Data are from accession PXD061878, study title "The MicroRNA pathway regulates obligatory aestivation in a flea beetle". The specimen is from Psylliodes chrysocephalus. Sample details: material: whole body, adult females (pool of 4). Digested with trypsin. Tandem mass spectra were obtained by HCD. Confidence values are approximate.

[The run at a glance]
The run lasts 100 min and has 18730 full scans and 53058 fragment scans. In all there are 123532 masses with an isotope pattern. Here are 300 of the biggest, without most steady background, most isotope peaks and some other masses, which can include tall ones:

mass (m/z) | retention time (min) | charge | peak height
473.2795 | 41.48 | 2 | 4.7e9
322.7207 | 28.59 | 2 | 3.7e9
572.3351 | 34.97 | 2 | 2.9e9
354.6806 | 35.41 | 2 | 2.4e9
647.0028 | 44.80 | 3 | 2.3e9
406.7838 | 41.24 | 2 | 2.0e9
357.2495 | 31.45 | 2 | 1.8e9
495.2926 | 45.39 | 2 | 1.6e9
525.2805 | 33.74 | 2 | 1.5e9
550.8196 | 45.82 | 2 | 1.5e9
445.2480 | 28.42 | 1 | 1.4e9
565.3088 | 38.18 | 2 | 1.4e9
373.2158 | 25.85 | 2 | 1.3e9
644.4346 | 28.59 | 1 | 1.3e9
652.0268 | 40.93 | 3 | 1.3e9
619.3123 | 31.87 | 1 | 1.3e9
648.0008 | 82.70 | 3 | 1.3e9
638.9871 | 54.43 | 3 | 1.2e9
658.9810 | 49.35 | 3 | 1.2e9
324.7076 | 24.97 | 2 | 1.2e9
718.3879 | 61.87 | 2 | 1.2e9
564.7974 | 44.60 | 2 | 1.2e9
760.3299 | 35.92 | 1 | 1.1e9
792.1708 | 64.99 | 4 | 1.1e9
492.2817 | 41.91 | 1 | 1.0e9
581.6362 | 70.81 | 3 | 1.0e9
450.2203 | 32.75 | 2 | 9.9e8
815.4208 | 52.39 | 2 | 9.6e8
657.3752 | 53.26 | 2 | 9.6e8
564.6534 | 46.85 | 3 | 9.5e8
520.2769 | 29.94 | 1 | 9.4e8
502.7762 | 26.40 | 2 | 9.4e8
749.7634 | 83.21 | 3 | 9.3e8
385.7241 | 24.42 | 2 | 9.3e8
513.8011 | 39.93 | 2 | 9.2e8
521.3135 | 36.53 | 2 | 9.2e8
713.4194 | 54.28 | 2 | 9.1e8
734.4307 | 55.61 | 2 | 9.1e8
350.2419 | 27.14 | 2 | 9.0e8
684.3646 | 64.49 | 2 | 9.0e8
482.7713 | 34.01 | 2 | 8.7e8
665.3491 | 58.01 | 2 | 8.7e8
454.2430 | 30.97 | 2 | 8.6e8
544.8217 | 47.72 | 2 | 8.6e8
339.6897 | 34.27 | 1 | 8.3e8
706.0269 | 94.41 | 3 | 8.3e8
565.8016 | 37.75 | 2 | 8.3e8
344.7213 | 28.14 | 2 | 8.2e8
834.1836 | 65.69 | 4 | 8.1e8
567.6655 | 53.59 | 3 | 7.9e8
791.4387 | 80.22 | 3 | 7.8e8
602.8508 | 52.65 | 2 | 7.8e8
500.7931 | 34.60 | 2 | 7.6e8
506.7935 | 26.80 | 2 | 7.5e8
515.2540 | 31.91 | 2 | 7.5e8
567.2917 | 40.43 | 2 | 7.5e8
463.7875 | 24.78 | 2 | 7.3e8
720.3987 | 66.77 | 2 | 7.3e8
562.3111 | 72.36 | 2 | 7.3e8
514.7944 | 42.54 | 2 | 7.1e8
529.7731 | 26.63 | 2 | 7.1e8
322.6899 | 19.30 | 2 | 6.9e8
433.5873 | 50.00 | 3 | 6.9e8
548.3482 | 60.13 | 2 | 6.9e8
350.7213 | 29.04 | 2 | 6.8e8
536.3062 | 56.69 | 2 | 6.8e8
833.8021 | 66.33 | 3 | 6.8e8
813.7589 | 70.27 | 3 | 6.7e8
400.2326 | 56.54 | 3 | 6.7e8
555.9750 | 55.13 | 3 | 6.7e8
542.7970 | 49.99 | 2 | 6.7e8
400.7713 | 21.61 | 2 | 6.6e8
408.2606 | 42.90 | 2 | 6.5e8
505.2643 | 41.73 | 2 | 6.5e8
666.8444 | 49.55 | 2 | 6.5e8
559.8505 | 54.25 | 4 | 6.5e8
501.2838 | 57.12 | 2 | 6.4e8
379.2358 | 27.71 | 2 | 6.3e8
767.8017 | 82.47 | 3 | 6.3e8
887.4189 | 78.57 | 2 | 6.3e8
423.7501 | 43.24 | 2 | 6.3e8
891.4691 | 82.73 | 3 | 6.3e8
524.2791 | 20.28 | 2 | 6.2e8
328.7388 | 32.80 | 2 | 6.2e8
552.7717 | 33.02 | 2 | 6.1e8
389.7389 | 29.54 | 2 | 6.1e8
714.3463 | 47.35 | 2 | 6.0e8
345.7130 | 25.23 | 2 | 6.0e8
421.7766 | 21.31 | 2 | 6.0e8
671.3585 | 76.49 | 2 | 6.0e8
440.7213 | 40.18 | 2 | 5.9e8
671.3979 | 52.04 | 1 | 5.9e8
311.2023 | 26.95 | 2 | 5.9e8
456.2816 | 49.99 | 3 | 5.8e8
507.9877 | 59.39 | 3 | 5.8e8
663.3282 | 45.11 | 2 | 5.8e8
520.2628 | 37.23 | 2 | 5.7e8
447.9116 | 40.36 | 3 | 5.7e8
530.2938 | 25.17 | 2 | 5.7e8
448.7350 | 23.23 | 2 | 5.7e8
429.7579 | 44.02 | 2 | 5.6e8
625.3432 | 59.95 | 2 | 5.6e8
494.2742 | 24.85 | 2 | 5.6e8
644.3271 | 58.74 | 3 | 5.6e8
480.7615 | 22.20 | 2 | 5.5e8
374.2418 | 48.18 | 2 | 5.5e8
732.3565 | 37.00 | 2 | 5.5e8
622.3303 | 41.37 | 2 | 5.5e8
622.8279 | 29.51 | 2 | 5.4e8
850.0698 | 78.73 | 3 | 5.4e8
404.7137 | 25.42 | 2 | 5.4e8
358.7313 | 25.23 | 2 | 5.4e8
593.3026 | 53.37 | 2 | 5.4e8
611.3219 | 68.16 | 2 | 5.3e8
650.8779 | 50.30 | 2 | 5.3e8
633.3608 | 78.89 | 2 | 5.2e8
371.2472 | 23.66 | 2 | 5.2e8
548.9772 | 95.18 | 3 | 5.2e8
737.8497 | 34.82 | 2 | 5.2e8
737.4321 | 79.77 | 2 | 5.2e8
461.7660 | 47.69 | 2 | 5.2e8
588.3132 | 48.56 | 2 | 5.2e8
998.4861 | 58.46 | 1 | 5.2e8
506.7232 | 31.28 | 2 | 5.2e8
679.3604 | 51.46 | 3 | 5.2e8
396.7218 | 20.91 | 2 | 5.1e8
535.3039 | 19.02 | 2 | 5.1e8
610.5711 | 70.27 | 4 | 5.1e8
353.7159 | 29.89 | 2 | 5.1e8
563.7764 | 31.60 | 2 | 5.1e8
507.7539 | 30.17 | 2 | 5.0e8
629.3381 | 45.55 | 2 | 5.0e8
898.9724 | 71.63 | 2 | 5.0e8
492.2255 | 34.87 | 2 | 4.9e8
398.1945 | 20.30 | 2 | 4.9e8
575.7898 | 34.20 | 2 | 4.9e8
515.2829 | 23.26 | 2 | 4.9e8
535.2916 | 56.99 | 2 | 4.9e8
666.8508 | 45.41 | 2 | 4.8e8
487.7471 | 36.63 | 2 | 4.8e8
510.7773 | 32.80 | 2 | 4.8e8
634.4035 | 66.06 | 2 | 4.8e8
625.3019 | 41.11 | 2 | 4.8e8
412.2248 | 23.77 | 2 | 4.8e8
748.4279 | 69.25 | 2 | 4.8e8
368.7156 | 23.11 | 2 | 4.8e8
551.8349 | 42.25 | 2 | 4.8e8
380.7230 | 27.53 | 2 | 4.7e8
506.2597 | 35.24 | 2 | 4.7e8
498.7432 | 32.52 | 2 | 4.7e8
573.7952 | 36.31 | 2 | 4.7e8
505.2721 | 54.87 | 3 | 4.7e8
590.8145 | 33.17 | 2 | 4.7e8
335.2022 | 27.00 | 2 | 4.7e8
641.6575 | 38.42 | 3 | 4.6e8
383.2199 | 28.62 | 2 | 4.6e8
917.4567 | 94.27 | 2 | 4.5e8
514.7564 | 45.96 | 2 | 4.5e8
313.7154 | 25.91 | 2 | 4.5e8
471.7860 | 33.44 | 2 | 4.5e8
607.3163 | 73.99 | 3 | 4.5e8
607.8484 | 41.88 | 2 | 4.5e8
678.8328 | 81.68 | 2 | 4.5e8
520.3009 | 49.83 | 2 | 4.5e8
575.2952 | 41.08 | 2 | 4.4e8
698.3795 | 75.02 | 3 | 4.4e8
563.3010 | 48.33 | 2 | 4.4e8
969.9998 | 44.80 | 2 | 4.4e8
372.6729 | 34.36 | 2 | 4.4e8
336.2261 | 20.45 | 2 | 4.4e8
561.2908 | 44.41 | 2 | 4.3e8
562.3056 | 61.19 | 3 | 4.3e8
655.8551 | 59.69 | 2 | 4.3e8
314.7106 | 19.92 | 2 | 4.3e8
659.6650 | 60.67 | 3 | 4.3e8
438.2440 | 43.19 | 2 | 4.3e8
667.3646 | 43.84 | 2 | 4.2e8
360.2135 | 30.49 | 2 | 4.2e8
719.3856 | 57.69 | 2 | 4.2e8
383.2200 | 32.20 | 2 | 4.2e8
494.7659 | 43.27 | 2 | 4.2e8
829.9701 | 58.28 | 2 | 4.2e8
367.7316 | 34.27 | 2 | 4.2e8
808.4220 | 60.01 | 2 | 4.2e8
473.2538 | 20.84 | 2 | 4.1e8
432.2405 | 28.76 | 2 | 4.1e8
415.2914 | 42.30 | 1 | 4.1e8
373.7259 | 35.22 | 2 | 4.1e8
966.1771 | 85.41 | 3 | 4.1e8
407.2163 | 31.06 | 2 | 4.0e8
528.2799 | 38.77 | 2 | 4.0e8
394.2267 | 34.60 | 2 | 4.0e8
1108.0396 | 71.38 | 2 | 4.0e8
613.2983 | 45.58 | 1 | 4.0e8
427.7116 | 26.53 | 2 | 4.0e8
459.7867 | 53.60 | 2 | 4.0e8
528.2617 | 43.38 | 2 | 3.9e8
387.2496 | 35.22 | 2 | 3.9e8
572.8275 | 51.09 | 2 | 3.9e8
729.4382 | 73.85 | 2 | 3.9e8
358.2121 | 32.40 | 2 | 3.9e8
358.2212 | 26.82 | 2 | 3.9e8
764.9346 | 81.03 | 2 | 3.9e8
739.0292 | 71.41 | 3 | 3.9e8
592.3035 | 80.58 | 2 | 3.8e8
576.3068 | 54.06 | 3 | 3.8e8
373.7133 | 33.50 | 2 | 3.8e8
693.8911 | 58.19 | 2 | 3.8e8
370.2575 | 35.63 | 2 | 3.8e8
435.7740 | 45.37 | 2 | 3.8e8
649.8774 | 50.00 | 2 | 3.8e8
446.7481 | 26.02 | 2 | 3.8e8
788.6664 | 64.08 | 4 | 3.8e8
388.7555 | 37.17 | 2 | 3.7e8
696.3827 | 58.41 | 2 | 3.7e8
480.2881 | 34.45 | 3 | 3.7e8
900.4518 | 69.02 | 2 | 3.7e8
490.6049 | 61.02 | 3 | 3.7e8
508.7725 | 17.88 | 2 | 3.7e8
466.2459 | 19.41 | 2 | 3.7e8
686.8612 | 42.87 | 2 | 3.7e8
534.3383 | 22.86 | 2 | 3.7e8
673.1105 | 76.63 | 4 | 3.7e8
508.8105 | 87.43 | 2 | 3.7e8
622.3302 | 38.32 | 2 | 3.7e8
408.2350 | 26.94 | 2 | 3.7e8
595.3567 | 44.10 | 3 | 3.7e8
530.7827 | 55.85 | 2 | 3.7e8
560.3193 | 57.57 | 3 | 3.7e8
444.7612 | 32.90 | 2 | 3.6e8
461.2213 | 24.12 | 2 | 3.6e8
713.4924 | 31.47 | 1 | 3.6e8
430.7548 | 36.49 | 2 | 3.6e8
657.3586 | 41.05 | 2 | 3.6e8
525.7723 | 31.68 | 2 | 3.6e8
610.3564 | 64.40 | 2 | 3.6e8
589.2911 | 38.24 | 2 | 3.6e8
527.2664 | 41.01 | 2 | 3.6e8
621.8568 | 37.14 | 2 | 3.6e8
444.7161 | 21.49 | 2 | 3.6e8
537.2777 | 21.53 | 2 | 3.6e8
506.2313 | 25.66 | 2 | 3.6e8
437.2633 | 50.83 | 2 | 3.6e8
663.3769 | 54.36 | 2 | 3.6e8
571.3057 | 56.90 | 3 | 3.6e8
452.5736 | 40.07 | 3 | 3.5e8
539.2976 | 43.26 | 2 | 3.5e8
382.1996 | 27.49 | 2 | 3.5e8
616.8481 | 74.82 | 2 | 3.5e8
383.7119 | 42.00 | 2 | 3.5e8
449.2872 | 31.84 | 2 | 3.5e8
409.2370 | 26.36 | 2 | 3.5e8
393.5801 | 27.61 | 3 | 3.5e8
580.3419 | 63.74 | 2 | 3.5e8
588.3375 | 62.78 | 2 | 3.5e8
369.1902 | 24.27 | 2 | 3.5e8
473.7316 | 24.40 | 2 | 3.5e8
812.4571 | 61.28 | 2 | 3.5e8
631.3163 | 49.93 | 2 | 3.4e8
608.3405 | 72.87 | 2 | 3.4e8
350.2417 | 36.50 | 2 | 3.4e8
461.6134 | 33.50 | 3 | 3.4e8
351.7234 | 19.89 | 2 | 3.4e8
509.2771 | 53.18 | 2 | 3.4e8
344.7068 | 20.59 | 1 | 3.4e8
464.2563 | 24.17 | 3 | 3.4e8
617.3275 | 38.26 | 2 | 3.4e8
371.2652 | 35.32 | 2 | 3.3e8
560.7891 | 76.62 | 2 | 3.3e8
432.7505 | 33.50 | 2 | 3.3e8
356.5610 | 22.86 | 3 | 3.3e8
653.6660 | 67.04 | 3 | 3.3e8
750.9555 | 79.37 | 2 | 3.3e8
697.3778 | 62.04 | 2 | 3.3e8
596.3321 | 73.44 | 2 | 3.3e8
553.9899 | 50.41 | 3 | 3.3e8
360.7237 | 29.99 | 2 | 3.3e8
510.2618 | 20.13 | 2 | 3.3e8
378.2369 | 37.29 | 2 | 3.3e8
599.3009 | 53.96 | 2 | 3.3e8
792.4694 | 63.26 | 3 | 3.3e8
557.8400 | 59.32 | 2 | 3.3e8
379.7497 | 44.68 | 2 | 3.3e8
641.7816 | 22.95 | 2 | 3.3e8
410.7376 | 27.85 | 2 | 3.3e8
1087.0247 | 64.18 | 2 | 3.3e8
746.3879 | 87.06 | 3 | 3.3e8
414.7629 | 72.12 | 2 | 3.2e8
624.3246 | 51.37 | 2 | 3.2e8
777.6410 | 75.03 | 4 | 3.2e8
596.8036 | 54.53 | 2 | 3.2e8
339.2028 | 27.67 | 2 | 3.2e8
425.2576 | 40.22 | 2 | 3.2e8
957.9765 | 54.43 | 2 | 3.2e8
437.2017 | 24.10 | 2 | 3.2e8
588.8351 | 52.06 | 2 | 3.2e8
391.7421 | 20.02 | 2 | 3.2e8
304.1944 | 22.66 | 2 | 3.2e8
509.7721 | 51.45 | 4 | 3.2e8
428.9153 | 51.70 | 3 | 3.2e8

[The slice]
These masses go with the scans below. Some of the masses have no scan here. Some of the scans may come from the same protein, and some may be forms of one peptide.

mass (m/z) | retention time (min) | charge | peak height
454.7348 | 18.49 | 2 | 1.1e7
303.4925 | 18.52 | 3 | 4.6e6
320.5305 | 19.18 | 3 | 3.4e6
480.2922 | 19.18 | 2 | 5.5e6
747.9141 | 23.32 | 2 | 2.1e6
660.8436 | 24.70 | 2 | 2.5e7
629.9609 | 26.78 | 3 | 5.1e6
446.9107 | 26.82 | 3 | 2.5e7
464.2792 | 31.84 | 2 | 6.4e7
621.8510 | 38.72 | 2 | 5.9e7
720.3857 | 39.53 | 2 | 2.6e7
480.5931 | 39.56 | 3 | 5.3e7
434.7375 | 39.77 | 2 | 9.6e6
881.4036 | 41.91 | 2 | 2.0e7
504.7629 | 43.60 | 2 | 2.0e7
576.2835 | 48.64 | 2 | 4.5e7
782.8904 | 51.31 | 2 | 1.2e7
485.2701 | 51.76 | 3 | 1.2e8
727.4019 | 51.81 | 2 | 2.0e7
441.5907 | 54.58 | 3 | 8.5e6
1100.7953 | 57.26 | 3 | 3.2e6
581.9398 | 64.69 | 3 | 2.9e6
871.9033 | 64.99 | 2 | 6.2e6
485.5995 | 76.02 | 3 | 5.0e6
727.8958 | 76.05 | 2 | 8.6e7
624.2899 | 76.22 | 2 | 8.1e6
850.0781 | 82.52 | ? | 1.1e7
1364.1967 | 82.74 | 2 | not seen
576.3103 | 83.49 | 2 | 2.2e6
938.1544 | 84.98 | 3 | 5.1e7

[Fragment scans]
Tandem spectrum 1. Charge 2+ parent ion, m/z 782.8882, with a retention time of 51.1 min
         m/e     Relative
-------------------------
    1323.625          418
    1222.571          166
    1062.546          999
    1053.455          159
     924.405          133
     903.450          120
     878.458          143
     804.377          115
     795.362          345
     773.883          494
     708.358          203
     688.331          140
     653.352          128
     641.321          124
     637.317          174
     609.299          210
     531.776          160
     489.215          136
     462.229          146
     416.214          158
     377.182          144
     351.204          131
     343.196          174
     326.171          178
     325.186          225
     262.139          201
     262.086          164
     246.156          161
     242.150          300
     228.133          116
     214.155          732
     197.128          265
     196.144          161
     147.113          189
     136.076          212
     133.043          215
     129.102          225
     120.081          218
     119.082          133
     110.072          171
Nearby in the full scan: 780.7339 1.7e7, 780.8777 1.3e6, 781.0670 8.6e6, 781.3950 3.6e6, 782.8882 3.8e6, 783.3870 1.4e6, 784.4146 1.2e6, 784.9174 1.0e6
Labelled peaks:
y1 +K 147.113
y2 +D 262.139
y5 +FDI 637.317
y6 +A 708.358
y8 +GL 878.458
y10 +PS 1062.546
y10(2+) 531.776
y11 +C[+57.0215] 1222.571
y12 +T 1323.625
b2 +QI 242.150
b3 +T 343.196
y1-18 129.102
b3-18 325.186
b3-17 326.171
a2 214.155
precursor-18(2+) 773.883
TC[+57.0215] internal 262.086
F immonium 120.081
C(cam) immonium 133.043
ID: QITC[+57.0215]PSGLAFDIDK, 0.99
From: a variant or close relative of Chitin-binding type-2 domain-containing protein (PSYICH_LOCUS18, A0A9P0CEG6)

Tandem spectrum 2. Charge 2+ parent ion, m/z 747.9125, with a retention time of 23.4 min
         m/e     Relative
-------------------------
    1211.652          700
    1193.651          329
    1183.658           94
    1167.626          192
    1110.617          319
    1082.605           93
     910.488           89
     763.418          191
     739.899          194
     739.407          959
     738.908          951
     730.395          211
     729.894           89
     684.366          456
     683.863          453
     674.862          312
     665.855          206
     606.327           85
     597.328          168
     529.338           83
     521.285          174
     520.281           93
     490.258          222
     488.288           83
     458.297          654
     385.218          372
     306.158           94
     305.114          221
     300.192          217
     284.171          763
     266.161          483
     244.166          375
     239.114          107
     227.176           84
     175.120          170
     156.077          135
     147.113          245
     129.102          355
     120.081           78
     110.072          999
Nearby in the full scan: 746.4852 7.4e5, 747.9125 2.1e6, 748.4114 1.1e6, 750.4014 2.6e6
Labelled peaks:
y1 +K 147.113
y2 +H 284.171
y3 +T 385.218
b7 763.418
b8 +F 910.488
b10 +SL 1110.617
b11 +T 1211.652
b11(2+) 606.327
b12(2+) +H 674.862
y1-18 129.102
y2-18 266.161
b9-18(2+) 490.258
b11-18 1193.651
b11-18(2+) 597.328
b12-18(2+) 665.855
a10 1082.605
a11 1183.658
precursor-18(2+) 738.908
precursor-17(2+) 739.407
TH internal 239.114
H immonium 110.072
F immonium 120.081
ID: RGHEIAVFSLTHK, 0.90
From: Chitin-binding type-2 domain-containing protein (PSYICH_LOCUS18, A0A9P0CEG6)

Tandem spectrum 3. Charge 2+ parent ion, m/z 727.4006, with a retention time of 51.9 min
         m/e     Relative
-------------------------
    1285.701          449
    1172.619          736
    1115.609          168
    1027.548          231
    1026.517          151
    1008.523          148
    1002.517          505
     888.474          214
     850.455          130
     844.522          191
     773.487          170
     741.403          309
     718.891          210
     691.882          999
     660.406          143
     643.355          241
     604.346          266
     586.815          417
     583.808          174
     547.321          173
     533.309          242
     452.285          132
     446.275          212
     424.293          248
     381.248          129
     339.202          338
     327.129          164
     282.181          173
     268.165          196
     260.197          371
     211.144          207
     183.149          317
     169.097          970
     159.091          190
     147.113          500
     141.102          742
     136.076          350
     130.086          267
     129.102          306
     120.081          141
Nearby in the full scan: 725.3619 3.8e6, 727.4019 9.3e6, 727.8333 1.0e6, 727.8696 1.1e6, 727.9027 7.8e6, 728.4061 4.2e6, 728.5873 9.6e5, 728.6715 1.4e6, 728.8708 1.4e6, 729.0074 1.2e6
Labelled peaks:
y1 +K 147.113
y2 +L 260.197
y3 +W 446.275
y4 +S 533.309
y5 +A 604.346
y6 +H 741.403
y7 +F 888.474
y8 +N 1002.517
y9 +L 1115.609
y10 +G 1172.619
y10(2+) 586.815
y11 +L 1285.701
y11(2+) 643.355
y12(2+) +P 691.882
b2 +AP 169.097
b3 +L 282.181
b4 +G 339.202
b5 +L 452.285
b8 +NFH 850.455
b10 +AS 1008.523
y1-18 129.102
y1-17 130.086
a2 141.102
a5 424.293
precursor-17(2+) 718.891
PL-28 internal 183.149
PL internal 211.144
PLG internal 268.165
PLGL internal 381.248
F immonium 120.081
W immonium 159.091
ID: APLGLNFHASWLK, 0.99
From: Chitin-binding type-2 domain-containing protein (PSYICH_LOCUS18, A0A9P0CEG6)
Likely also present: YDDSQALLTITGR [z=2] - y5 547.321, y6 660.406, y7 773.487, y8 844.522

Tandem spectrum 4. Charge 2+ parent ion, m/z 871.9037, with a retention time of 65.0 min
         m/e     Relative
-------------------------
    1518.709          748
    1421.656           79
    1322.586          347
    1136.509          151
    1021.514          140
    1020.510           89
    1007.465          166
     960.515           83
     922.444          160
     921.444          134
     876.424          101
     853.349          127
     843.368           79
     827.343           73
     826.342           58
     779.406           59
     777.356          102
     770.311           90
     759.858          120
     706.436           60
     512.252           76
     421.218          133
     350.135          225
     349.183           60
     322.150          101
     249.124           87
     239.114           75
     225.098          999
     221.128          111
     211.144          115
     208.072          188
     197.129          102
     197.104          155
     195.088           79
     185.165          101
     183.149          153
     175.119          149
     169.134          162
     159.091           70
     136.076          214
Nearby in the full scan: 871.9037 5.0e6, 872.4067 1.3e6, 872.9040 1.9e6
Labelled peaks:
y1 +R 175.119
y6 777.356
y7 +V 876.424
y8 +M 1007.465
y9 +E 1136.509
y10 +W 1322.586
y11 +V 1421.656
y12 +P 1518.709
y12(2+) 759.858
b2 +SH 225.098
b3 +P 322.150
b4 +V 421.218
a2 197.104
PV-28 internal 169.134
PV internal 197.129
PVWE internal 512.252
W immonium 159.091
ID: SHPVWEMVMNELDR, 0.99
From: Chitin-binding type-2 domain-containing protein (PSYICH_LOCUS18, A0A9P0CEG6)

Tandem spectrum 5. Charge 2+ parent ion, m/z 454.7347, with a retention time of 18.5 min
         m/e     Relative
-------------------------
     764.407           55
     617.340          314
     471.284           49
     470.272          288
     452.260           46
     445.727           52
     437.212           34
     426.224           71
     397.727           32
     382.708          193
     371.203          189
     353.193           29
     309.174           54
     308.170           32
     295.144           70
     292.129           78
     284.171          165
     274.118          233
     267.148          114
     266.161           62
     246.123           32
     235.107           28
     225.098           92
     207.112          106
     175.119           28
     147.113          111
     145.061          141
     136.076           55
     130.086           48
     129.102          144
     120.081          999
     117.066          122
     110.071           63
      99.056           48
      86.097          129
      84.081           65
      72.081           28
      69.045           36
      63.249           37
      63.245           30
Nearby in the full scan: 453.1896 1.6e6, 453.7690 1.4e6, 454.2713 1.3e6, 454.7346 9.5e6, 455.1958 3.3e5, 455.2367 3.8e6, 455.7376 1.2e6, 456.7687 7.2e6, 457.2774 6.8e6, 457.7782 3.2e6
Labelled peaks:
y1 +K 147.113
y2 +H 284.171
y3 +S 371.203
y4 +V 470.272
y5 +F 617.340
y5(2+) 309.174
y6 +F 764.407
y6(2+) 382.708
y7(2+) +S 426.224
b2 +GS 145.061
b3 +F 292.129
y1-18 129.102
y1-17 130.086
y2-18 266.161
y2-17 267.148
y3-18 353.193
y4-18 452.260
b3-18 274.118
a2 117.066
precursor-18(2+) 445.727
SF-28 internal 207.112
SH internal 225.098
SF internal 235.107
FF internal 295.144
V immonium 72.081
K-17 immonium 84.081
H immonium 110.071
F immonium 120.081
ID: GSFFVSHK, 0.99
From: Chitin-binding type-2 domain-containing protein (PSYICH_LOCUS18, A0A9P0CEG6)

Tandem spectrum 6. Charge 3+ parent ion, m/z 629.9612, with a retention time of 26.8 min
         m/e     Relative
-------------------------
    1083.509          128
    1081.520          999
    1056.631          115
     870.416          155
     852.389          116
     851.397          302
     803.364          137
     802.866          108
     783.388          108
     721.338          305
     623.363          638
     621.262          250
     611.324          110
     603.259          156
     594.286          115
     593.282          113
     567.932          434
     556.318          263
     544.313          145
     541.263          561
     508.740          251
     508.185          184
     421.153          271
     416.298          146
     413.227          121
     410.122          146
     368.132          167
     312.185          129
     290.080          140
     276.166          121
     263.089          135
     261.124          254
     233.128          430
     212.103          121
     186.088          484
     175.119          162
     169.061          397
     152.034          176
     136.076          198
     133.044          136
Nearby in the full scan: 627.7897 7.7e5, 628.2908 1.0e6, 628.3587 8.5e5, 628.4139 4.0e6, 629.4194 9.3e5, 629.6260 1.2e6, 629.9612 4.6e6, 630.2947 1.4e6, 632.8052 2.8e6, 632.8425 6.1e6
Labelled peaks:
y1 +R 175.119
y2 +T 276.166
y3 +H 413.227
y5 +PL 623.363
y5(2+) 312.185
y6 +C[+57.0215] 783.388
y9 +PNS 1081.520
y9(2+) 541.263
y12(2+) +C[+57.0215]SL 721.338
y13(2+) +Y 802.866
y14(2+) +P 851.397
y14(3+) 567.932
b2 +GQ 186.088
b2-17 169.061
PN internal 212.103
PY-28 internal 233.128
PY internal 261.124
PYC[+57.0215] internal 421.153
PYC[+57.0215]S internal 508.185
C(cam) immonium 133.044
Y immonium 136.076
y13(2+)+i 803.364
ID: GQPYC[+57.0215]SLPNSC[+57.0215]PLHTR via the M+1 peak, 0.99
From: Chitin-binding type-2 domain-containing protein (PSYICH_LOCUS18, A0A9P0CEG6)

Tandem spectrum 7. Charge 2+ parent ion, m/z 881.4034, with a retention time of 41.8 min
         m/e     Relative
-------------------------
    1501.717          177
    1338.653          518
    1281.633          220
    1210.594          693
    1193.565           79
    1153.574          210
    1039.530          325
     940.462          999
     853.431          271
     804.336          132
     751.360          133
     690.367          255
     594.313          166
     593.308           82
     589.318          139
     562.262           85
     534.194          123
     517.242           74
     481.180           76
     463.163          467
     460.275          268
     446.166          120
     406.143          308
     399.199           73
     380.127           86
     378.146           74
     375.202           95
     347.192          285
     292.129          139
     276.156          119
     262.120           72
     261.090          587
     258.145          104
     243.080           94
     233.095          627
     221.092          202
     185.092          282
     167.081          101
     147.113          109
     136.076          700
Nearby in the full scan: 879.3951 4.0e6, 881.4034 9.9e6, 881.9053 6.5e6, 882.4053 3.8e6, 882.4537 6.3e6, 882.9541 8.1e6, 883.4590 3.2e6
Labelled peaks:
y1 +K 147.113
y2 +E 276.156
y3 +A 347.192
y4 +L 460.275
y5 +E 589.318
y6 +T 690.367
y7 +Y 853.431
y8 +S 940.462
y9 +V 1039.530
y10 +N 1153.574
y11 +G 1210.594
y12 +A 1281.633
y13 +G 1338.653
y14 +Y 1501.717
y14(2+) 751.360
b2 +EM 261.090
b4 +YG 481.180
y2-18 258.145
y11-17 1193.565
b2-18 243.080
b3-18 406.143
b4-18 463.163
b8-18 804.336
a2 233.095
YG internal 221.092
YGA internal 292.129
Y immonium 136.076
ID: EMYGAGNVSYTELAEK, 0.99
From: C-1-tetrahydrofolate synthase, cytoplasmic (PSYICH_LOCUS15104, A0A9P0GLG2)

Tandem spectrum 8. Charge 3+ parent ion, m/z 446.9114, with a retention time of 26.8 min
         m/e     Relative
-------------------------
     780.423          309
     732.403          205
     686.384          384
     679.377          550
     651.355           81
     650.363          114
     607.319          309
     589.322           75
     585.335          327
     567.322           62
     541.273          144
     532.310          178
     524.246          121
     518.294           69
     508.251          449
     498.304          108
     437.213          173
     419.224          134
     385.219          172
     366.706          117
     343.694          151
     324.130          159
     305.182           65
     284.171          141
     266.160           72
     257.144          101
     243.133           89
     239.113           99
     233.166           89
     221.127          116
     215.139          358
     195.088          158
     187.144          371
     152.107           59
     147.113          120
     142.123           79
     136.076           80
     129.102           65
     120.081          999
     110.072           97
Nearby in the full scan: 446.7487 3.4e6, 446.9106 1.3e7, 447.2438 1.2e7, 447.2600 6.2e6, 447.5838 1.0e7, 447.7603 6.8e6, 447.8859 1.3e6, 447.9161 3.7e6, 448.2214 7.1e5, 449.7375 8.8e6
Relative to scan 2, this peptide measures about 156.10 Da lighter. Recurring here: scan 2's y1, y2 and y3. Moved by the same mass: scan 2's b7 to 607.319 (b6 here).
Labelled peaks:
y1 +K 147.113
y2 +H 284.171
y3 +T 385.219
y4 +L 498.304
y5 +S 585.335
y6 +F 732.403
y6(2+) 366.706
b2 +GH 195.088
b3 +E 324.130
b4 +I 437.213
b5 +A 508.251
b6 +V 607.319
y1-18 129.102
y2-18 266.160
y5-18 567.322
TH internal 239.113
EI internal 243.133
H immonium 110.072
F immonium 120.081
ID: GHEIAVFSLTHK, 0.99
From: Chitin-binding type-2 domain-containing protein (PSYICH_LOCUS18, A0A9P0CEG6)
Likely also present: LTFINSAK [z=2] - b2 215.139, y3 305.182, y4 419.224, y5 532.310, y6 679.377, y7 780.423

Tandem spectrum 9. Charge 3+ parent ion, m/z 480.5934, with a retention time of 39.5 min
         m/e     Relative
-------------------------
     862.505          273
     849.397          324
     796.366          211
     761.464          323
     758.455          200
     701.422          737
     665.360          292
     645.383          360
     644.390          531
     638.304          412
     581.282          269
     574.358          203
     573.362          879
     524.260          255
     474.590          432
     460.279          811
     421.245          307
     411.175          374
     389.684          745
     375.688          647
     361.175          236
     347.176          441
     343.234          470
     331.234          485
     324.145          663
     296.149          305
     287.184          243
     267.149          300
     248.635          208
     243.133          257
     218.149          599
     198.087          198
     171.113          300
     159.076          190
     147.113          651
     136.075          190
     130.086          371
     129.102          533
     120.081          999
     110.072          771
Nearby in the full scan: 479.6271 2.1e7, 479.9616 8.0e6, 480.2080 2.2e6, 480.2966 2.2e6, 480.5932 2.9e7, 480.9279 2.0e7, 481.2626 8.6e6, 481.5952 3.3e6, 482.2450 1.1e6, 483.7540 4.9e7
Labelled peaks:
y1 +K 147.113
y2 +A 218.149
y3 +L 331.234
y4 +E 460.279
y5 +I 573.362
y5(2+) 287.184
y6 +A 644.390
y7 +G 701.422
b2 +HW 324.145
b3 +S 411.175
b4 +L 524.260
b5 +G 581.282
b6 +G 638.304
b8 +TG 796.366
y1-18 129.102
y1-17 130.086
y9-18(2+) 421.245
b7-18(2+) 361.175
b8-18(2+) 389.684
b9-18 849.397
a2 296.149
precursor-18(3+) 474.590
GT internal 159.076
LG internal 171.113
IE internal 243.133
H immonium 110.072
ID: HWSLGGTGAIELAK, 0.99
From: C-1-tetrahydrofolate synthase, cytoplasmic (PSYICH_LOCUS15104, A0A9P0GLG2)

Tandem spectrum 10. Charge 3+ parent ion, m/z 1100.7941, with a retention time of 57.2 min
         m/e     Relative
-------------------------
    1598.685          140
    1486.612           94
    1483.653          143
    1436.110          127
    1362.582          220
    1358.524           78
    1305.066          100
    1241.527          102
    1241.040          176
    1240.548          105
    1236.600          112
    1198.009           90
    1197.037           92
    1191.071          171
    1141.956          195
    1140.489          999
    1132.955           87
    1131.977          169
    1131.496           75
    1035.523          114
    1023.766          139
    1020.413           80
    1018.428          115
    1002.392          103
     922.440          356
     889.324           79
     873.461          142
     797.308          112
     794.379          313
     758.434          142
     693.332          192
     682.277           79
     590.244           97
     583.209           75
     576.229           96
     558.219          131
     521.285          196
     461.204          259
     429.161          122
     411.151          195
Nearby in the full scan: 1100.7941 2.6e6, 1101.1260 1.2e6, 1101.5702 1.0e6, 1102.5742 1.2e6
Labelled peaks:
y4 521.285
y6 +GD 693.332
y7 +T 794.379
y8 +Q 922.440
y9 +I 1035.523
y11 +SN 1236.600
y13 +SC[+57.0215] 1483.653
y14 +D 1598.685
y20(2+) 1140.489
y21(2+) +L 1197.037
y22(2+) +S 1240.548
y23(2+) +E 1305.066
y24(2+) +D 1362.582
y25(2+) +F 1436.110
b4 429.161
b5 +F 576.229
b9 1020.413
y20-18(2+) 1131.496
y20-17(2+) 1131.977
b4-18 411.151
b5-18 558.219
b8-18 889.324
b9-18 1002.392
DPTF internal 461.204
PGC[+57.0215]HM internal 583.209
PTFDE internal 590.244
PGC[+57.0215]HMV internal 682.277
y22(2+)+i 1241.040
ID: DDPTFDESLPGC[+57.0215]HMVDSC[+57.0215]SNIQTGDQFAR via the M+1 peak, 0.99
From: Chitin-binding type-2 domain-containing protein (PSYICH_LOCUS18, A0A9P0CEG6)

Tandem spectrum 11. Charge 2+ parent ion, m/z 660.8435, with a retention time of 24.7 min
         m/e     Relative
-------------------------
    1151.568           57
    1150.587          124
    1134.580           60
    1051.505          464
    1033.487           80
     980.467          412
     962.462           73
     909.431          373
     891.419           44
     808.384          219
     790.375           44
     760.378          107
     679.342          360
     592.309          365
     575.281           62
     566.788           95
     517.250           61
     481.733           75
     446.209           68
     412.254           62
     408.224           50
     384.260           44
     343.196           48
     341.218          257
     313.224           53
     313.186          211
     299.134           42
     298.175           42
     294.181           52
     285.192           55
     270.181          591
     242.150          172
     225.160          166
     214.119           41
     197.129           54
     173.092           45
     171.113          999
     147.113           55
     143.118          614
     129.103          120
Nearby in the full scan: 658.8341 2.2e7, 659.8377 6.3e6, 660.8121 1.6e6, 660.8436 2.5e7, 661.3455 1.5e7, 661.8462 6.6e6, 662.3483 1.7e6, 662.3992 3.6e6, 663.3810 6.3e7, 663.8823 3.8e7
Labelled peaks:
y1 +K 147.113
y2 +F 294.181
y3 +N 408.224
y5 +PS 592.309
y6 +S 679.342
y7 +E 808.384
y8 +T 909.431
y9 +A 980.467
y10 +A 1051.505
b2 +AV 171.113
b3 +V 270.181
b4 +A 341.218
b5 +A 412.254
y1-18 129.103
y5-17 575.281
y7-18 790.375
y8-18 891.419
y8-18(2+) 446.209
y9-18 962.462
y9-18(2+) 481.733
y10-18 1033.487
y10-18(2+) 517.250
y11-18(2+) 566.788
a2 143.118
a4 313.224
a5 384.260
AT internal 173.092
VAA internal 242.150
PSN internal 299.134
VAAT internal 343.196
ID: AVVAATESPSNFK, 0.99
From: C-1-tetrahydrofolate synthase, cytoplasmic (PSYICH_LOCUS15104, A0A9P0GLG2)

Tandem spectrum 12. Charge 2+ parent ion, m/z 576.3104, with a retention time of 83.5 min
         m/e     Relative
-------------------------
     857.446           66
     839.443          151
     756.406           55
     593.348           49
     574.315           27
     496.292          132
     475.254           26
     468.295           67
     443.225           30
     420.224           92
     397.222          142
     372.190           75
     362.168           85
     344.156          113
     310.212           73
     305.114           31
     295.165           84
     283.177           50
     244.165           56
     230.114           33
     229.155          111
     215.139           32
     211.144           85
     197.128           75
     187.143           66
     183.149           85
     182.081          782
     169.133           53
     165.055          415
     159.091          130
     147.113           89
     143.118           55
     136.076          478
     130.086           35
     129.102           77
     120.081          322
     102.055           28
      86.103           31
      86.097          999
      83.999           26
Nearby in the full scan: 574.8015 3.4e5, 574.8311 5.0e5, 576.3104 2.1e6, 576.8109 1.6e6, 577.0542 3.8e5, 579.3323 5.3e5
Labelled peaks:
y1 +Y 182.081
y2 +L 295.165
b2 +VP 197.128
b3 +I 310.212
b4 +W 496.292
b5 +P 593.348
b6 +Y 756.406
b7 +T 857.446
b7-18 839.443
a2 169.133
a4 468.295
PI-28 internal 183.149
TL-28 internal 187.143
PI internal 211.144
TL internal 215.139
PYT internal 362.168
PIW internal 397.222
PYTL internal 475.254
L/I immonium 86.097
Y immonium 136.076
W immonium 159.091
ID: VPIWPYTLY, 0.99
From: Chitin-binding type-2 domain-containing protein (PSYICH_LOCUS18, A0A9P0CEG6)

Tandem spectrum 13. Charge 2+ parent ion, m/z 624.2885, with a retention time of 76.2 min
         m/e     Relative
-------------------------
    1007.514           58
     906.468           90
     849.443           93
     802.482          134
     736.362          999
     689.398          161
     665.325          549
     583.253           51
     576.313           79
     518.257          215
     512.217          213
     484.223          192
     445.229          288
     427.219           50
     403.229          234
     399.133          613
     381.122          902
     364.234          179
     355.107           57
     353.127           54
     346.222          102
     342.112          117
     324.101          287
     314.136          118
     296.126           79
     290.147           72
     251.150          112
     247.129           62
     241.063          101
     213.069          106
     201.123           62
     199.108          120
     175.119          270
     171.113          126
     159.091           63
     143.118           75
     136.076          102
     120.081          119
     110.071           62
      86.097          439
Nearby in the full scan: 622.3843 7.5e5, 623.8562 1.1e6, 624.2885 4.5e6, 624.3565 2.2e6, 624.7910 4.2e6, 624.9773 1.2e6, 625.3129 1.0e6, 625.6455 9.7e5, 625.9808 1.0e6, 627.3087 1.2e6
Labelled peaks:
y1 +R 175.119
y2 +D 290.147
y3 +L 403.229
y4 +D 518.257
y5 +F 665.325
y6 +A 736.362
y7 +L 849.443
y8 +G 906.468
y9 +T 1007.514
b2 +C[+39.9949]P 241.063
b3 +T 342.112
b4 +G 399.133
b5 +L 512.217
b6 +A 583.253
y8-17(2+) 445.229
b3-18 324.101
b4-18 381.122
a2 213.069
a5 484.223
GL-28 internal 143.118
GL internal 171.113
PT internal 199.108
L/I immonium 86.097
F immonium 120.081
ID: C[+39.9949]PTGLAFDLDR, 0.75
From: Chitin-binding type-2 domain-containing protein (PSYICH_LOCUS18, A0A9P0CEG6), if the peptide is right

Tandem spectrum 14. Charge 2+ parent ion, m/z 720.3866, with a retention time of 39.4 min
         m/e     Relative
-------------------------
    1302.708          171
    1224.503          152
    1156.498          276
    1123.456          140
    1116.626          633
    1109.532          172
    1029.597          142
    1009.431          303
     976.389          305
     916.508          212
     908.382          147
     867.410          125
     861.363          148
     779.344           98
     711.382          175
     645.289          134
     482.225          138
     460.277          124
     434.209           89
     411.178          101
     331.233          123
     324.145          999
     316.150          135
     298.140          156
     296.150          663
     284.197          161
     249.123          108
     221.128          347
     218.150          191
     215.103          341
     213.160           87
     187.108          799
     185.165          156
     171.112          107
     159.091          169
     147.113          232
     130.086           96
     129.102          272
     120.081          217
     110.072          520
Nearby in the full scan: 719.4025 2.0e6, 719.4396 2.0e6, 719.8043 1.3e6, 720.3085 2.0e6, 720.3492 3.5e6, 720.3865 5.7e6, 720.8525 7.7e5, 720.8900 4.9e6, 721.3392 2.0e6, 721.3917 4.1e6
The same neutral mass as scan 9, at another charge and at about the same time. Recurring here: that scan's b2, b3, y1, y2, y3 and y4.
Labelled peaks:
y1 +K 147.113
y2 +A 218.150
y3 +L 331.233
y4 +E 460.277
y10 916.508
y11 +L 1029.597
y12 +S 1116.626
y13 +W 1302.708
b2 +HW 324.145
b3 +S 411.178
b9 867.410
b9(2+) 434.209
b11 +IE 1109.532
y1-18 129.102
y1-17 130.086
a2 296.150
precursor-18(2+) 711.382
H immonium 110.072
W immonium 159.091
ID: HWSLGGTGAIELAK, 0.99
From: C-1-tetrahydrofolate synthase, cytoplasmic (PSYICH_LOCUS15104, A0A9P0GLG2)
Likely also present: IGIFTEEEDTTGK [z=2] - b2 171.112, b3 284.197, y7 779.344, y8 908.382, y9 1009.431, y10 1156.498

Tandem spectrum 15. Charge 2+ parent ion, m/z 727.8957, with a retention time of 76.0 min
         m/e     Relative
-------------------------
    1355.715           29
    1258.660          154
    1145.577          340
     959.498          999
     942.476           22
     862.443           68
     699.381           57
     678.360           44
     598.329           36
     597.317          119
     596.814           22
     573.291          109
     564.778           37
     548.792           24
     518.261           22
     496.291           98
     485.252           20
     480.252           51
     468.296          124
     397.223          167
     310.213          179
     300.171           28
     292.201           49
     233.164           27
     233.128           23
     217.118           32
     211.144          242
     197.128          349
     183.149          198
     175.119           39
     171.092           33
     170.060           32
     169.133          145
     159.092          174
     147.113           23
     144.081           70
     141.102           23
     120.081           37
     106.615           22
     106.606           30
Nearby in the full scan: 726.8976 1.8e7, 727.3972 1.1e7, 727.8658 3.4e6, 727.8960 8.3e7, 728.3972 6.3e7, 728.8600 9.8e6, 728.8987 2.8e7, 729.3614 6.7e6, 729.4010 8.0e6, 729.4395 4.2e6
Against scan 12, the neutral mass is about 303.17 Da heavier. Recurring here: that scan's b2, b3 and b4. Moved by the same mass: that scan's y1 to 485.252 (y3 here), y2 to 598.329 (y4 here).
Labelled peaks:
y1 +R 175.119
y3 +YF 485.252
y4 +L 598.329
y5 +T 699.381
y6 +Y 862.443
y7 +P 959.498
y7(2+) 480.252
y8 +W 1145.577
y8(2+) 573.291
y9 +I 1258.660
y10 +P 1355.715
y10(2+) 678.360
b2 +VP 197.128
b3 +I 310.213
b4 +W 496.291
y7-17 942.476
y8-17(2+) 564.778
b3-18 292.201
a2 169.133
a4 468.296
PI-28 internal 183.149
PI internal 211.144
IW internal 300.171
PIW internal 397.223
F immonium 120.081
W immonium 159.092
ID: VPIWPYTLYFR, 0.99
From: Chitin-binding type-2 domain-containing protein (PSYICH_LOCUS18, A0A9P0CEG6)

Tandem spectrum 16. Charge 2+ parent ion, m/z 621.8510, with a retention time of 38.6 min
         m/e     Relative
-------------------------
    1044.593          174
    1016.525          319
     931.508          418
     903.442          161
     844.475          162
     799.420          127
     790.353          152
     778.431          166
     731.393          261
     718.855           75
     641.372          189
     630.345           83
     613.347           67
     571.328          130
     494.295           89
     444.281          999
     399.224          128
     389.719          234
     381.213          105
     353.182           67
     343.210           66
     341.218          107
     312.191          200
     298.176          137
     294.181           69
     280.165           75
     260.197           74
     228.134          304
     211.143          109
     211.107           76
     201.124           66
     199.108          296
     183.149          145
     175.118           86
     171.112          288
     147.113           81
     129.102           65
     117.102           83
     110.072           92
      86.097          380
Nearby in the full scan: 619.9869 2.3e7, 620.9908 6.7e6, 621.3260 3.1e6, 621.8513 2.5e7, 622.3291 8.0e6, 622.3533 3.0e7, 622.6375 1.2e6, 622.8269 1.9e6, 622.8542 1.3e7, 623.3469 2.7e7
Labelled peaks:
y1 +K 147.113
y2 +I 260.197
y4 +PS 444.281
y6 +AD 630.345
y7 +T 731.393
y8 +L 844.475
y9 +S 931.508
y10 +L 1044.593
y11(2+) +P 571.328
b2 +TP 199.108
b3 +L 312.191
b4 +S 399.224
b8 799.420
y1-18 129.102
b3-18 294.181
b4-18 381.213
b5-18 494.295
a2 171.112
PL-28 internal 183.149
LS internal 201.124
PL internal 211.143
PLS-18 internal 280.165
PLS internal 298.176
L/I immonium 86.097
ID: TPLSLTADPSIK, 0.99
From: C-1-tetrahydrofolate synthase, cytoplasmic (PSYICH_LOCUS15104, A0A9P0GLG2)

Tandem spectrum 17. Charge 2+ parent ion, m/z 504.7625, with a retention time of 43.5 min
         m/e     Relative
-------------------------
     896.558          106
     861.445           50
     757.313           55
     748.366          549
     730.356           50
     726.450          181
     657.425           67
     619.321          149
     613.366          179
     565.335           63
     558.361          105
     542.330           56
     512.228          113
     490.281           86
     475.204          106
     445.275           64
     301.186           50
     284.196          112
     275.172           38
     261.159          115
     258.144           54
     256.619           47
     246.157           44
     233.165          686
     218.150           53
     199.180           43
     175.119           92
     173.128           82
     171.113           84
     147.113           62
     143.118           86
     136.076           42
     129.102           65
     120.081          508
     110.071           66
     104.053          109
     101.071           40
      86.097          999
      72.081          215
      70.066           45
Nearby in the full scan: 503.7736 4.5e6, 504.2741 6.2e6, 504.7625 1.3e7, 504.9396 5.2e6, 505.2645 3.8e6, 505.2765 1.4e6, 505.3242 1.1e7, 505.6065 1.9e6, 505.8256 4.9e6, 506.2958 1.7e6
Labelled peaks:
y1 +R 175.119
y2 +A 246.157
y4 +ML 490.281
y5 +E 619.321
y6 +E 748.366
y7 +I 861.445
b2 +FI 261.159
y6-18 730.356
a2 233.165
L/I immonium 86.097
M immonium 104.053
F immonium 120.081
ID: FIEEMLAR, 0.99
From: Chitin-binding type-2 domain-containing protein (PSYICH_LOCUS18, A0A9P0CEG6)
Likely also present: IGILAIQGPK [z=2] - y1 147.113, b2 171.113, b3 284.196, y3 301.186, y5 542.330, y6 613.366, y7 726.450, y9 896.558

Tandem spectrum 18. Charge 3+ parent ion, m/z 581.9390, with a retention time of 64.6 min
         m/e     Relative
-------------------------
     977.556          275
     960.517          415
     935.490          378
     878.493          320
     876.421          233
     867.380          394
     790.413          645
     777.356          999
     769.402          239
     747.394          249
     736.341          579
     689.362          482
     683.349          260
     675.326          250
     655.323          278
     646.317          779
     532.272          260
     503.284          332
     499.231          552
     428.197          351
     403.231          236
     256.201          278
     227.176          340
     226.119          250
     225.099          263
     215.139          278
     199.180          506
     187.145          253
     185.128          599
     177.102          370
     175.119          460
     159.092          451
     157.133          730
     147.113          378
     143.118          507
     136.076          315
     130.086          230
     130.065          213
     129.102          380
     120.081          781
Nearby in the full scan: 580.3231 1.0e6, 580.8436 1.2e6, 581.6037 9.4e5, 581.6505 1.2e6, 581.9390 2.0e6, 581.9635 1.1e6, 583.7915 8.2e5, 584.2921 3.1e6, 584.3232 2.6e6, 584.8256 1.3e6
Labelled peaks:
y1 +R 175.119
y3 +LD 403.231
y4 +E 532.272
y5 +N 646.317
y6 +M 777.356
y7 +V 876.421
b2 +SH 225.099
b6 736.341
b7 +M 867.380
W immonium 159.092
ID: SHPVWEMVMNELDR via the M+1 peak, 0.99
From: Chitin-binding type-2 domain-containing protein (PSYICH_LOCUS18, A0A9P0CEG6)

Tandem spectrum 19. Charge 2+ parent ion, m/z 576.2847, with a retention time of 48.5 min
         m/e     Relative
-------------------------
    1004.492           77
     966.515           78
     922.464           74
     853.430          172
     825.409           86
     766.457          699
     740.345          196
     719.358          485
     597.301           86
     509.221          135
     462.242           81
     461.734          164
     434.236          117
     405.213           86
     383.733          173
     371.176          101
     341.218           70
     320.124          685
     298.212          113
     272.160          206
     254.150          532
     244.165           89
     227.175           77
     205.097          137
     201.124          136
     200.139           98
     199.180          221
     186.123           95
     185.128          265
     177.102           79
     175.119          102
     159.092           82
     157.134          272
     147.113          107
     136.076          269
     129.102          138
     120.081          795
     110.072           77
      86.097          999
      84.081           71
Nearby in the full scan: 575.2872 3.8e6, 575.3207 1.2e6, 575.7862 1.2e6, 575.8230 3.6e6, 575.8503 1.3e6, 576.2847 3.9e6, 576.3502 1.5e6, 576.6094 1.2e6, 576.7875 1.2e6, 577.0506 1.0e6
Labelled peaks:
y1 +K 147.113
y4 +C[+57.0215]MA 509.221
y6 +PI 719.358
y9 +GDL 1004.492
b2 +FG 205.097
b3 +D 320.124
y1-18 129.102
y2-18 200.139
y2-17 201.124
a2 177.102
PIC[+57.0215] internal 371.176
K-17 immonium 84.081
L/I immonium 86.097
F immonium 120.081
ID: FGDLPIC[+57.0215]MAK, 0.99
From: C-1-tetrahydrofolate synthase, cytoplasmic (PSYICH_LOCUS15104, A0A9P0GLG2)

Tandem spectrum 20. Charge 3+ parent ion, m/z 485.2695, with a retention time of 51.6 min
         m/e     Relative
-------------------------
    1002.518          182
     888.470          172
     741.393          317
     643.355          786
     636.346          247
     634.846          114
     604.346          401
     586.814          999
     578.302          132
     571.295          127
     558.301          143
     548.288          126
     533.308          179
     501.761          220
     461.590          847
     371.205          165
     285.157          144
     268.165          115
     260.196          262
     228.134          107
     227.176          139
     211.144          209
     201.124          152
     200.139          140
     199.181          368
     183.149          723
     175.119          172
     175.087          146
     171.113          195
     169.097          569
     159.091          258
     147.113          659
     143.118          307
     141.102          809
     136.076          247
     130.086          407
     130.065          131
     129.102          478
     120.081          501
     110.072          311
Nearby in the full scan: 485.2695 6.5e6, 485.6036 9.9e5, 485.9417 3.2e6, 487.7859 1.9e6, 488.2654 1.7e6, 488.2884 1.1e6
Same neutral mass as scan 3, in a different charge state and at about the same time. Recurring here: that scan's y1, y2, y4, y5, y7, y8, y10(2+) and y11(2+).
Labelled peaks:
y1 +K 147.113
y2 +L 260.196
y4 +SW 533.308
y5 +A 604.346
y6(2+) +H 371.205
y7 +F 888.470
y8 +N 1002.518
y8(2+) 501.761
y9(2+) +L 558.301
y10(2+) +G 586.814
y11(2+) +L 643.355
y12(3+) +P 461.590
b2 +AP 169.097
y1-18 129.102
y1-17 130.086
y10-17(2+) 578.302
y11-17(2+) 634.846
a2 141.102
LG-28 internal 143.118
LG internal 171.113
PL-28 internal 183.149
LN-28 internal 200.139
PL internal 211.144
LN internal 228.134
PLG internal 268.165
GLN internal 285.157
H immonium 110.072
F immonium 120.081
W immonium 159.091
ID: APLGLNFHASWLK, 0.99
From: Chitin-binding type-2 domain-containing protein (PSYICH_LOCUS18, A0A9P0CEG6)

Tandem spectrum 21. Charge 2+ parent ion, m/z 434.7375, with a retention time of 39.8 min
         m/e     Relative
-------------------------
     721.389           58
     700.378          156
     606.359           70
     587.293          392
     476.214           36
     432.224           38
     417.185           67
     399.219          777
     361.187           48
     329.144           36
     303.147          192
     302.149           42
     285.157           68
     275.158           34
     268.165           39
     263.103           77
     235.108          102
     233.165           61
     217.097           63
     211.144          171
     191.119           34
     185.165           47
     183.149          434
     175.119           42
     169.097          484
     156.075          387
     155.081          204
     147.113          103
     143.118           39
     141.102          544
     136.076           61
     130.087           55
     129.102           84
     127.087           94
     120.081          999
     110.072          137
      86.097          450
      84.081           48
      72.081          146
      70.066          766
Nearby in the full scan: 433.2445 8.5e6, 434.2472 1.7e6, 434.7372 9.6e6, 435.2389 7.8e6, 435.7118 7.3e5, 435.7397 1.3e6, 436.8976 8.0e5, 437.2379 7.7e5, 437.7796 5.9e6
Against scan 3, the neutral mass is about 585.33 Da lighter. Recurring here: that scan's b2. Shifted by that mass: scan 3's y6 to 156.075 (y1 here), y7 to 303.147 (y2 here), y8 to 417.185 (y3 here), y10 to 587.293 (y5 here), y11 to 700.378 (y6 here).
Labelled peaks:
y1 +H 156.075
y2 +F 303.147
y3 +N 417.185
y5 +GL 587.293
y6 +L 700.378
y7(2+) +P 399.219
b2 +AP 169.097
a2 141.102
PL-28 internal 183.149
PL internal 211.144
PLG internal 268.165
GLN internal 285.157
GLNF internal 432.224
P immonium 70.066
L/I immonium 86.097
H immonium 110.072
F immonium 120.081
ID: APLGLNFH, 0.99
From: Chitin-binding type-2 domain-containing protein (PSYICH_LOCUS18, A0A9P0CEG6)

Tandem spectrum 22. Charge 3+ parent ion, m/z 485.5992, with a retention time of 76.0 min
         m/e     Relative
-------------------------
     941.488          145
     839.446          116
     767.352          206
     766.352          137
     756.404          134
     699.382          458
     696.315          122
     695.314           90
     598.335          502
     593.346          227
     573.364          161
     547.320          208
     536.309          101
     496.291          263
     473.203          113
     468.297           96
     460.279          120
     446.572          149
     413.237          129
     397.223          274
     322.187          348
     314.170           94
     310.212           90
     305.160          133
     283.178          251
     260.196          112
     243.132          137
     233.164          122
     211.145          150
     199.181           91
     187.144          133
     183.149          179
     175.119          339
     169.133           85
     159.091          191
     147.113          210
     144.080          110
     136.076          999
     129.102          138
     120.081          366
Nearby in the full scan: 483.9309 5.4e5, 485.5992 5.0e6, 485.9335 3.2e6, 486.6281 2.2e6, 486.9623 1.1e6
Same neutral mass as scan 15, in a different charge state and at about the same time. Shared peaks include that scan's b3, b4, y1, y4 and y5.
Labelled peaks:
y1 +R 175.119
y2 +F 322.187
y3(2+) +Y 243.132
y4 +L 598.335
y5 +T 699.382
b3 +VPI 310.212
b4 +W 496.291
b5 +P 593.346
b6 +Y 756.404
y2-17 305.160
y7-18 941.488
b7-18 839.446
a2 169.133
a4 468.297
PI-28 internal 183.149
PI internal 211.145
PIW internal 397.223
F immonium 120.081
Y immonium 136.076
W immonium 159.091
ID: VPIWPYTLYFR, 0.99
From: Chitin-binding type-2 domain-containing protein (PSYICH_LOCUS18, A0A9P0CEG6)

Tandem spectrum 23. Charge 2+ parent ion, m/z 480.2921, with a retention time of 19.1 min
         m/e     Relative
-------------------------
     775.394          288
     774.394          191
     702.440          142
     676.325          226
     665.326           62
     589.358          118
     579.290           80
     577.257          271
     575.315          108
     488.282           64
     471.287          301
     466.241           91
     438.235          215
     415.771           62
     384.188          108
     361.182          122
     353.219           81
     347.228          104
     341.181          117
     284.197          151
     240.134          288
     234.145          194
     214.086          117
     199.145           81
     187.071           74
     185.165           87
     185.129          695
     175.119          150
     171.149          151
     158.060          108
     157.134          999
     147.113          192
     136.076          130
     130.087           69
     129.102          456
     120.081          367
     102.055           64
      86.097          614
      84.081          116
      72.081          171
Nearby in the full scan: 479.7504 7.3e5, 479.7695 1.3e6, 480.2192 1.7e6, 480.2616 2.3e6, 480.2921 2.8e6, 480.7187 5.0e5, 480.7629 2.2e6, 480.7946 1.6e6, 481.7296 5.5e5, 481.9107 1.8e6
Labelled peaks:
y1 +K 147.113
y2 +S 234.145
y3 +I 347.228
y5 +EI 589.358
y6 +I 702.440
y7(2+) +K 415.771
y1-18 129.102
y1-17 130.087
b2-18 240.134
b3-18 353.219
a1 102.055
precursor-18(2+) 471.287
K-17 immonium 84.081
L/I immonium 86.097
ID: EKIEIISK, 0.99
From: C-1-tetrahydrofolate synthase, cytoplasmic (PSYICH_LOCUS15104, A0A9P0GLG2)

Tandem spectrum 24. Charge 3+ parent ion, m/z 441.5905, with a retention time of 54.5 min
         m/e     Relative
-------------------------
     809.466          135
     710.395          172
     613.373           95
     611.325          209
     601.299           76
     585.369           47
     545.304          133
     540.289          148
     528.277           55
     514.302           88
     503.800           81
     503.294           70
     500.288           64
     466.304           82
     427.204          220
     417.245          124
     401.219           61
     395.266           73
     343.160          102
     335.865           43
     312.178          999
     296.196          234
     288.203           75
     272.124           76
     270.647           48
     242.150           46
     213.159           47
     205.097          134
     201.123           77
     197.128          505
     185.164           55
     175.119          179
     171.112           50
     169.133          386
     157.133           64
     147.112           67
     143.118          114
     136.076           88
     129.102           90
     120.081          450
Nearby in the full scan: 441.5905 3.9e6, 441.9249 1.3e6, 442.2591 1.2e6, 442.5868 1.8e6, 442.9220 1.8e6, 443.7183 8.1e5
Labelled peaks:
y1 +R 175.119
y2 +H 312.178
y3 +N[+0.9840] 427.204
y4 +I 540.289
y4(2+) 270.647
y5 +A 611.325
y6 +V 710.395
y7 +V 809.466
y9(2+) +PV 503.294
y9(3+) 335.865
b2 +FG 205.097
b5 +IPV 514.302
b6 +V 613.373
GI-28 internal 143.118
PV-28 internal 169.133
GI internal 171.112
PV internal 197.128
PVV internal 296.196
PVVV internal 395.266
PVVVA internal 466.304
F immonium 120.081
y9(2+)+i 503.800
ID: FGIPVVVAIN[+0.9840]HR, 0.99
From: C-1-tetrahydrofolate synthase, cytoplasmic (PSYICH_LOCUS15104, A0A9P0GLG2)

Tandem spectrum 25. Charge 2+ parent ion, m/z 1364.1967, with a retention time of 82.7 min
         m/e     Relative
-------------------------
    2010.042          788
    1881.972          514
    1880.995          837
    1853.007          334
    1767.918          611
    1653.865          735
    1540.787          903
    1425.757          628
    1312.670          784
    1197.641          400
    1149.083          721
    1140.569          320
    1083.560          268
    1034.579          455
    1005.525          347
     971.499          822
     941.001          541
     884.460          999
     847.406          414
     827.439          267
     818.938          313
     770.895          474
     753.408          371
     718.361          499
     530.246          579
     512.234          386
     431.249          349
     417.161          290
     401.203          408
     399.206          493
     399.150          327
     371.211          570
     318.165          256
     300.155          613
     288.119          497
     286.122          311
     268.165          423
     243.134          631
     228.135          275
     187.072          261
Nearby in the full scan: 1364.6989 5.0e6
Labelled peaks:
y3 +EGL 318.165
y4 +I 431.249
y7 +TGE 718.361
y8 +E 847.406
b3 +MPG 286.122
b4 +L 399.206
b7 +PTR 753.408
b10 +PAI 1034.579
b11 +Y 1197.641
b12 +D 1312.670
b13 +I 1425.757
b14 +D 1540.787
b14(2+) 770.895
b15 +L 1653.865
b15(2+) 827.439
b16 +N 1767.918
b16(2+) 884.460
b17 +I 1880.995
b17(2+) 941.001
b18 +E 2010.042
b18(2+) 1005.525
b21(2+) +TGE 1149.083
y3-18 300.155
b21-17(2+) 1140.569
a4 371.211
a17 1853.007
GE internal 187.072
LN internal 228.135
IE internal 243.134
PGL internal 268.165
ETG internal 288.119
IETG internal 401.203
ETGE internal 417.161
ID: MPGLPTRPAIYDIDLNIETGEIEGL, 0.99
From: C-1-tetrahydrofolate synthase, cytoplasmic (PSYICH_LOCUS15104, A0A9P0GLG2)

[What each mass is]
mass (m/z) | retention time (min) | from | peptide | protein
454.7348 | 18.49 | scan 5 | GSFFVSHK | Chitin-binding type-2 domain-containing protein (A0A9P0CEG6)
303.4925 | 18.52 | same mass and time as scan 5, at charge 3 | GSFFVSHK | Chitin-binding type-2 domain-containing protein (A0A9P0CEG6)
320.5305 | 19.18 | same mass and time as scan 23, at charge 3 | EKIEIISK | C-1-tetrahydrofolate synthase, cytoplasmic (A0A9P0GLG2)
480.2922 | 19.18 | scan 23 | EKIEIISK | C-1-tetrahydrofolate synthase, cytoplasmic (A0A9P0GLG2)
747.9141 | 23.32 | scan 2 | RGHEIAVFSLTHK | Chitin-binding type-2 domain-containing protein (A0A9P0CEG6)
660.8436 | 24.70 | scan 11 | AVVAATESPSNFK | C-1-tetrahydrofolate synthase, cytoplasmic (A0A9P0GLG2)
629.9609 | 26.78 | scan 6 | GQPYC[+57.0215]SLPNSC[+57.0215]PLHTR via the M+1 peak | Chitin-binding type-2 domain-containing protein (A0A9P0CEG6)
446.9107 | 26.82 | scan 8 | GHEIAVFSLTHK | Chitin-binding type-2 domain-containing protein (A0A9P0CEG6)
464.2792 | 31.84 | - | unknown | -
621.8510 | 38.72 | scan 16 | TPLSLTADPSIK | C-1-tetrahydrofolate synthase, cytoplasmic (A0A9P0GLG2)
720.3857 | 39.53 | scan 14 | HWSLGGTGAIELAK | C-1-tetrahydrofolate synthase, cytoplasmic (A0A9P0GLG2)
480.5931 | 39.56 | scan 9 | HWSLGGTGAIELAK | C-1-tetrahydrofolate synthase, cytoplasmic (A0A9P0GLG2)
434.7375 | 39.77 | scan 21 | APLGLNFH | Chitin-binding type-2 domain-containing protein (A0A9P0CEG6)
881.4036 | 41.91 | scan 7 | EMYGAGNVSYTELAEK | C-1-tetrahydrofolate synthase, cytoplasmic (A0A9P0GLG2)
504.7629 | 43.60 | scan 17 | FIEEMLAR | Chitin-binding type-2 domain-containing protein (A0A9P0CEG6)
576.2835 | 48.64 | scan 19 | FGDLPIC[+57.0215]MAK | C-1-tetrahydrofolate synthase, cytoplasmic (A0A9P0GLG2)
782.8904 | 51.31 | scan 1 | QITC[+57.0215]PSGLAFDIDK | a variant or close relative of Chitin-binding type-2 domain-containing protein (A0A9P0CEG6)
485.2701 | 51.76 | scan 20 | APLGLNFHASWLK | Chitin-binding type-2 domain-containing protein (A0A9P0CEG6)
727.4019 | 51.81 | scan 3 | APLGLNFHASWLK | Chitin-binding type-2 domain-containing protein (A0A9P0CEG6)
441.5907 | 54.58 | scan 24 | FGIPVVVAIN[+0.9840]HR | C-1-tetrahydrofolate synthase, cytoplasmic (A0A9P0GLG2)
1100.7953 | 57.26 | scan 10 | DDPTFDESLPGC[+57.0215]HMVDSC[+57.0215]SNIQTGDQFAR via the M+1 peak | Chitin-binding type-2 domain-containing protein (A0A9P0CEG6)
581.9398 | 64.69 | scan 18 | SHPVWEMVMNELDR via the M+1 peak | Chitin-binding type-2 domain-containing protein (A0A9P0CEG6)
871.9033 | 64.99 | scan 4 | SHPVWEMVMNELDR | Chitin-binding type-2 domain-containing protein (A0A9P0CEG6)
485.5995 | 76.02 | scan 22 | VPIWPYTLYFR | Chitin-binding type-2 domain-containing protein (A0A9P0CEG6)
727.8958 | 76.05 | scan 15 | VPIWPYTLYFR | Chitin-binding type-2 domain-containing protein (A0A9P0CEG6)
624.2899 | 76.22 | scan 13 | C[+39.9949]PTGLAFDLDR (uncertain) | Chitin-binding type-2 domain-containing protein (A0A9P0CEG6), if the peptide is right
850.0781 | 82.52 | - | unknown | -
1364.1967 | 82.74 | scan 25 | MPGLPTRPAIYDIDLNIETGEIEGL | C-1-tetrahydrofolate synthase, cytoplasmic (A0A9P0GLG2)
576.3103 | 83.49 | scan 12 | VPIWPYTLY | Chitin-binding type-2 domain-containing protein (A0A9P0CEG6)
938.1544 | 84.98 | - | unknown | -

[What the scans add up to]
- Scans 1, 2, 3, 4, 5, 6, 8, 10, 12, 15, 17, 18, 20, 21 and 22: 12 peptides of Chitin-binding type-2 domain-containing protein (PSYICH_LOCUS18, A0A9P0CEG6) or of its close relatives. Scan 13 may belong here too.
- Scans 7, 9, 11, 14, 16, 19, 23, 24 and 25: 8 peptides of C-1-tetrahydrofolate synthase, cytoplasmic (PSYICH_LOCUS15104, A0A9P0GLG2). These scans cover residues 778-789, 817-843, 854-877, 887-908 and 940-964 of its 965 residues.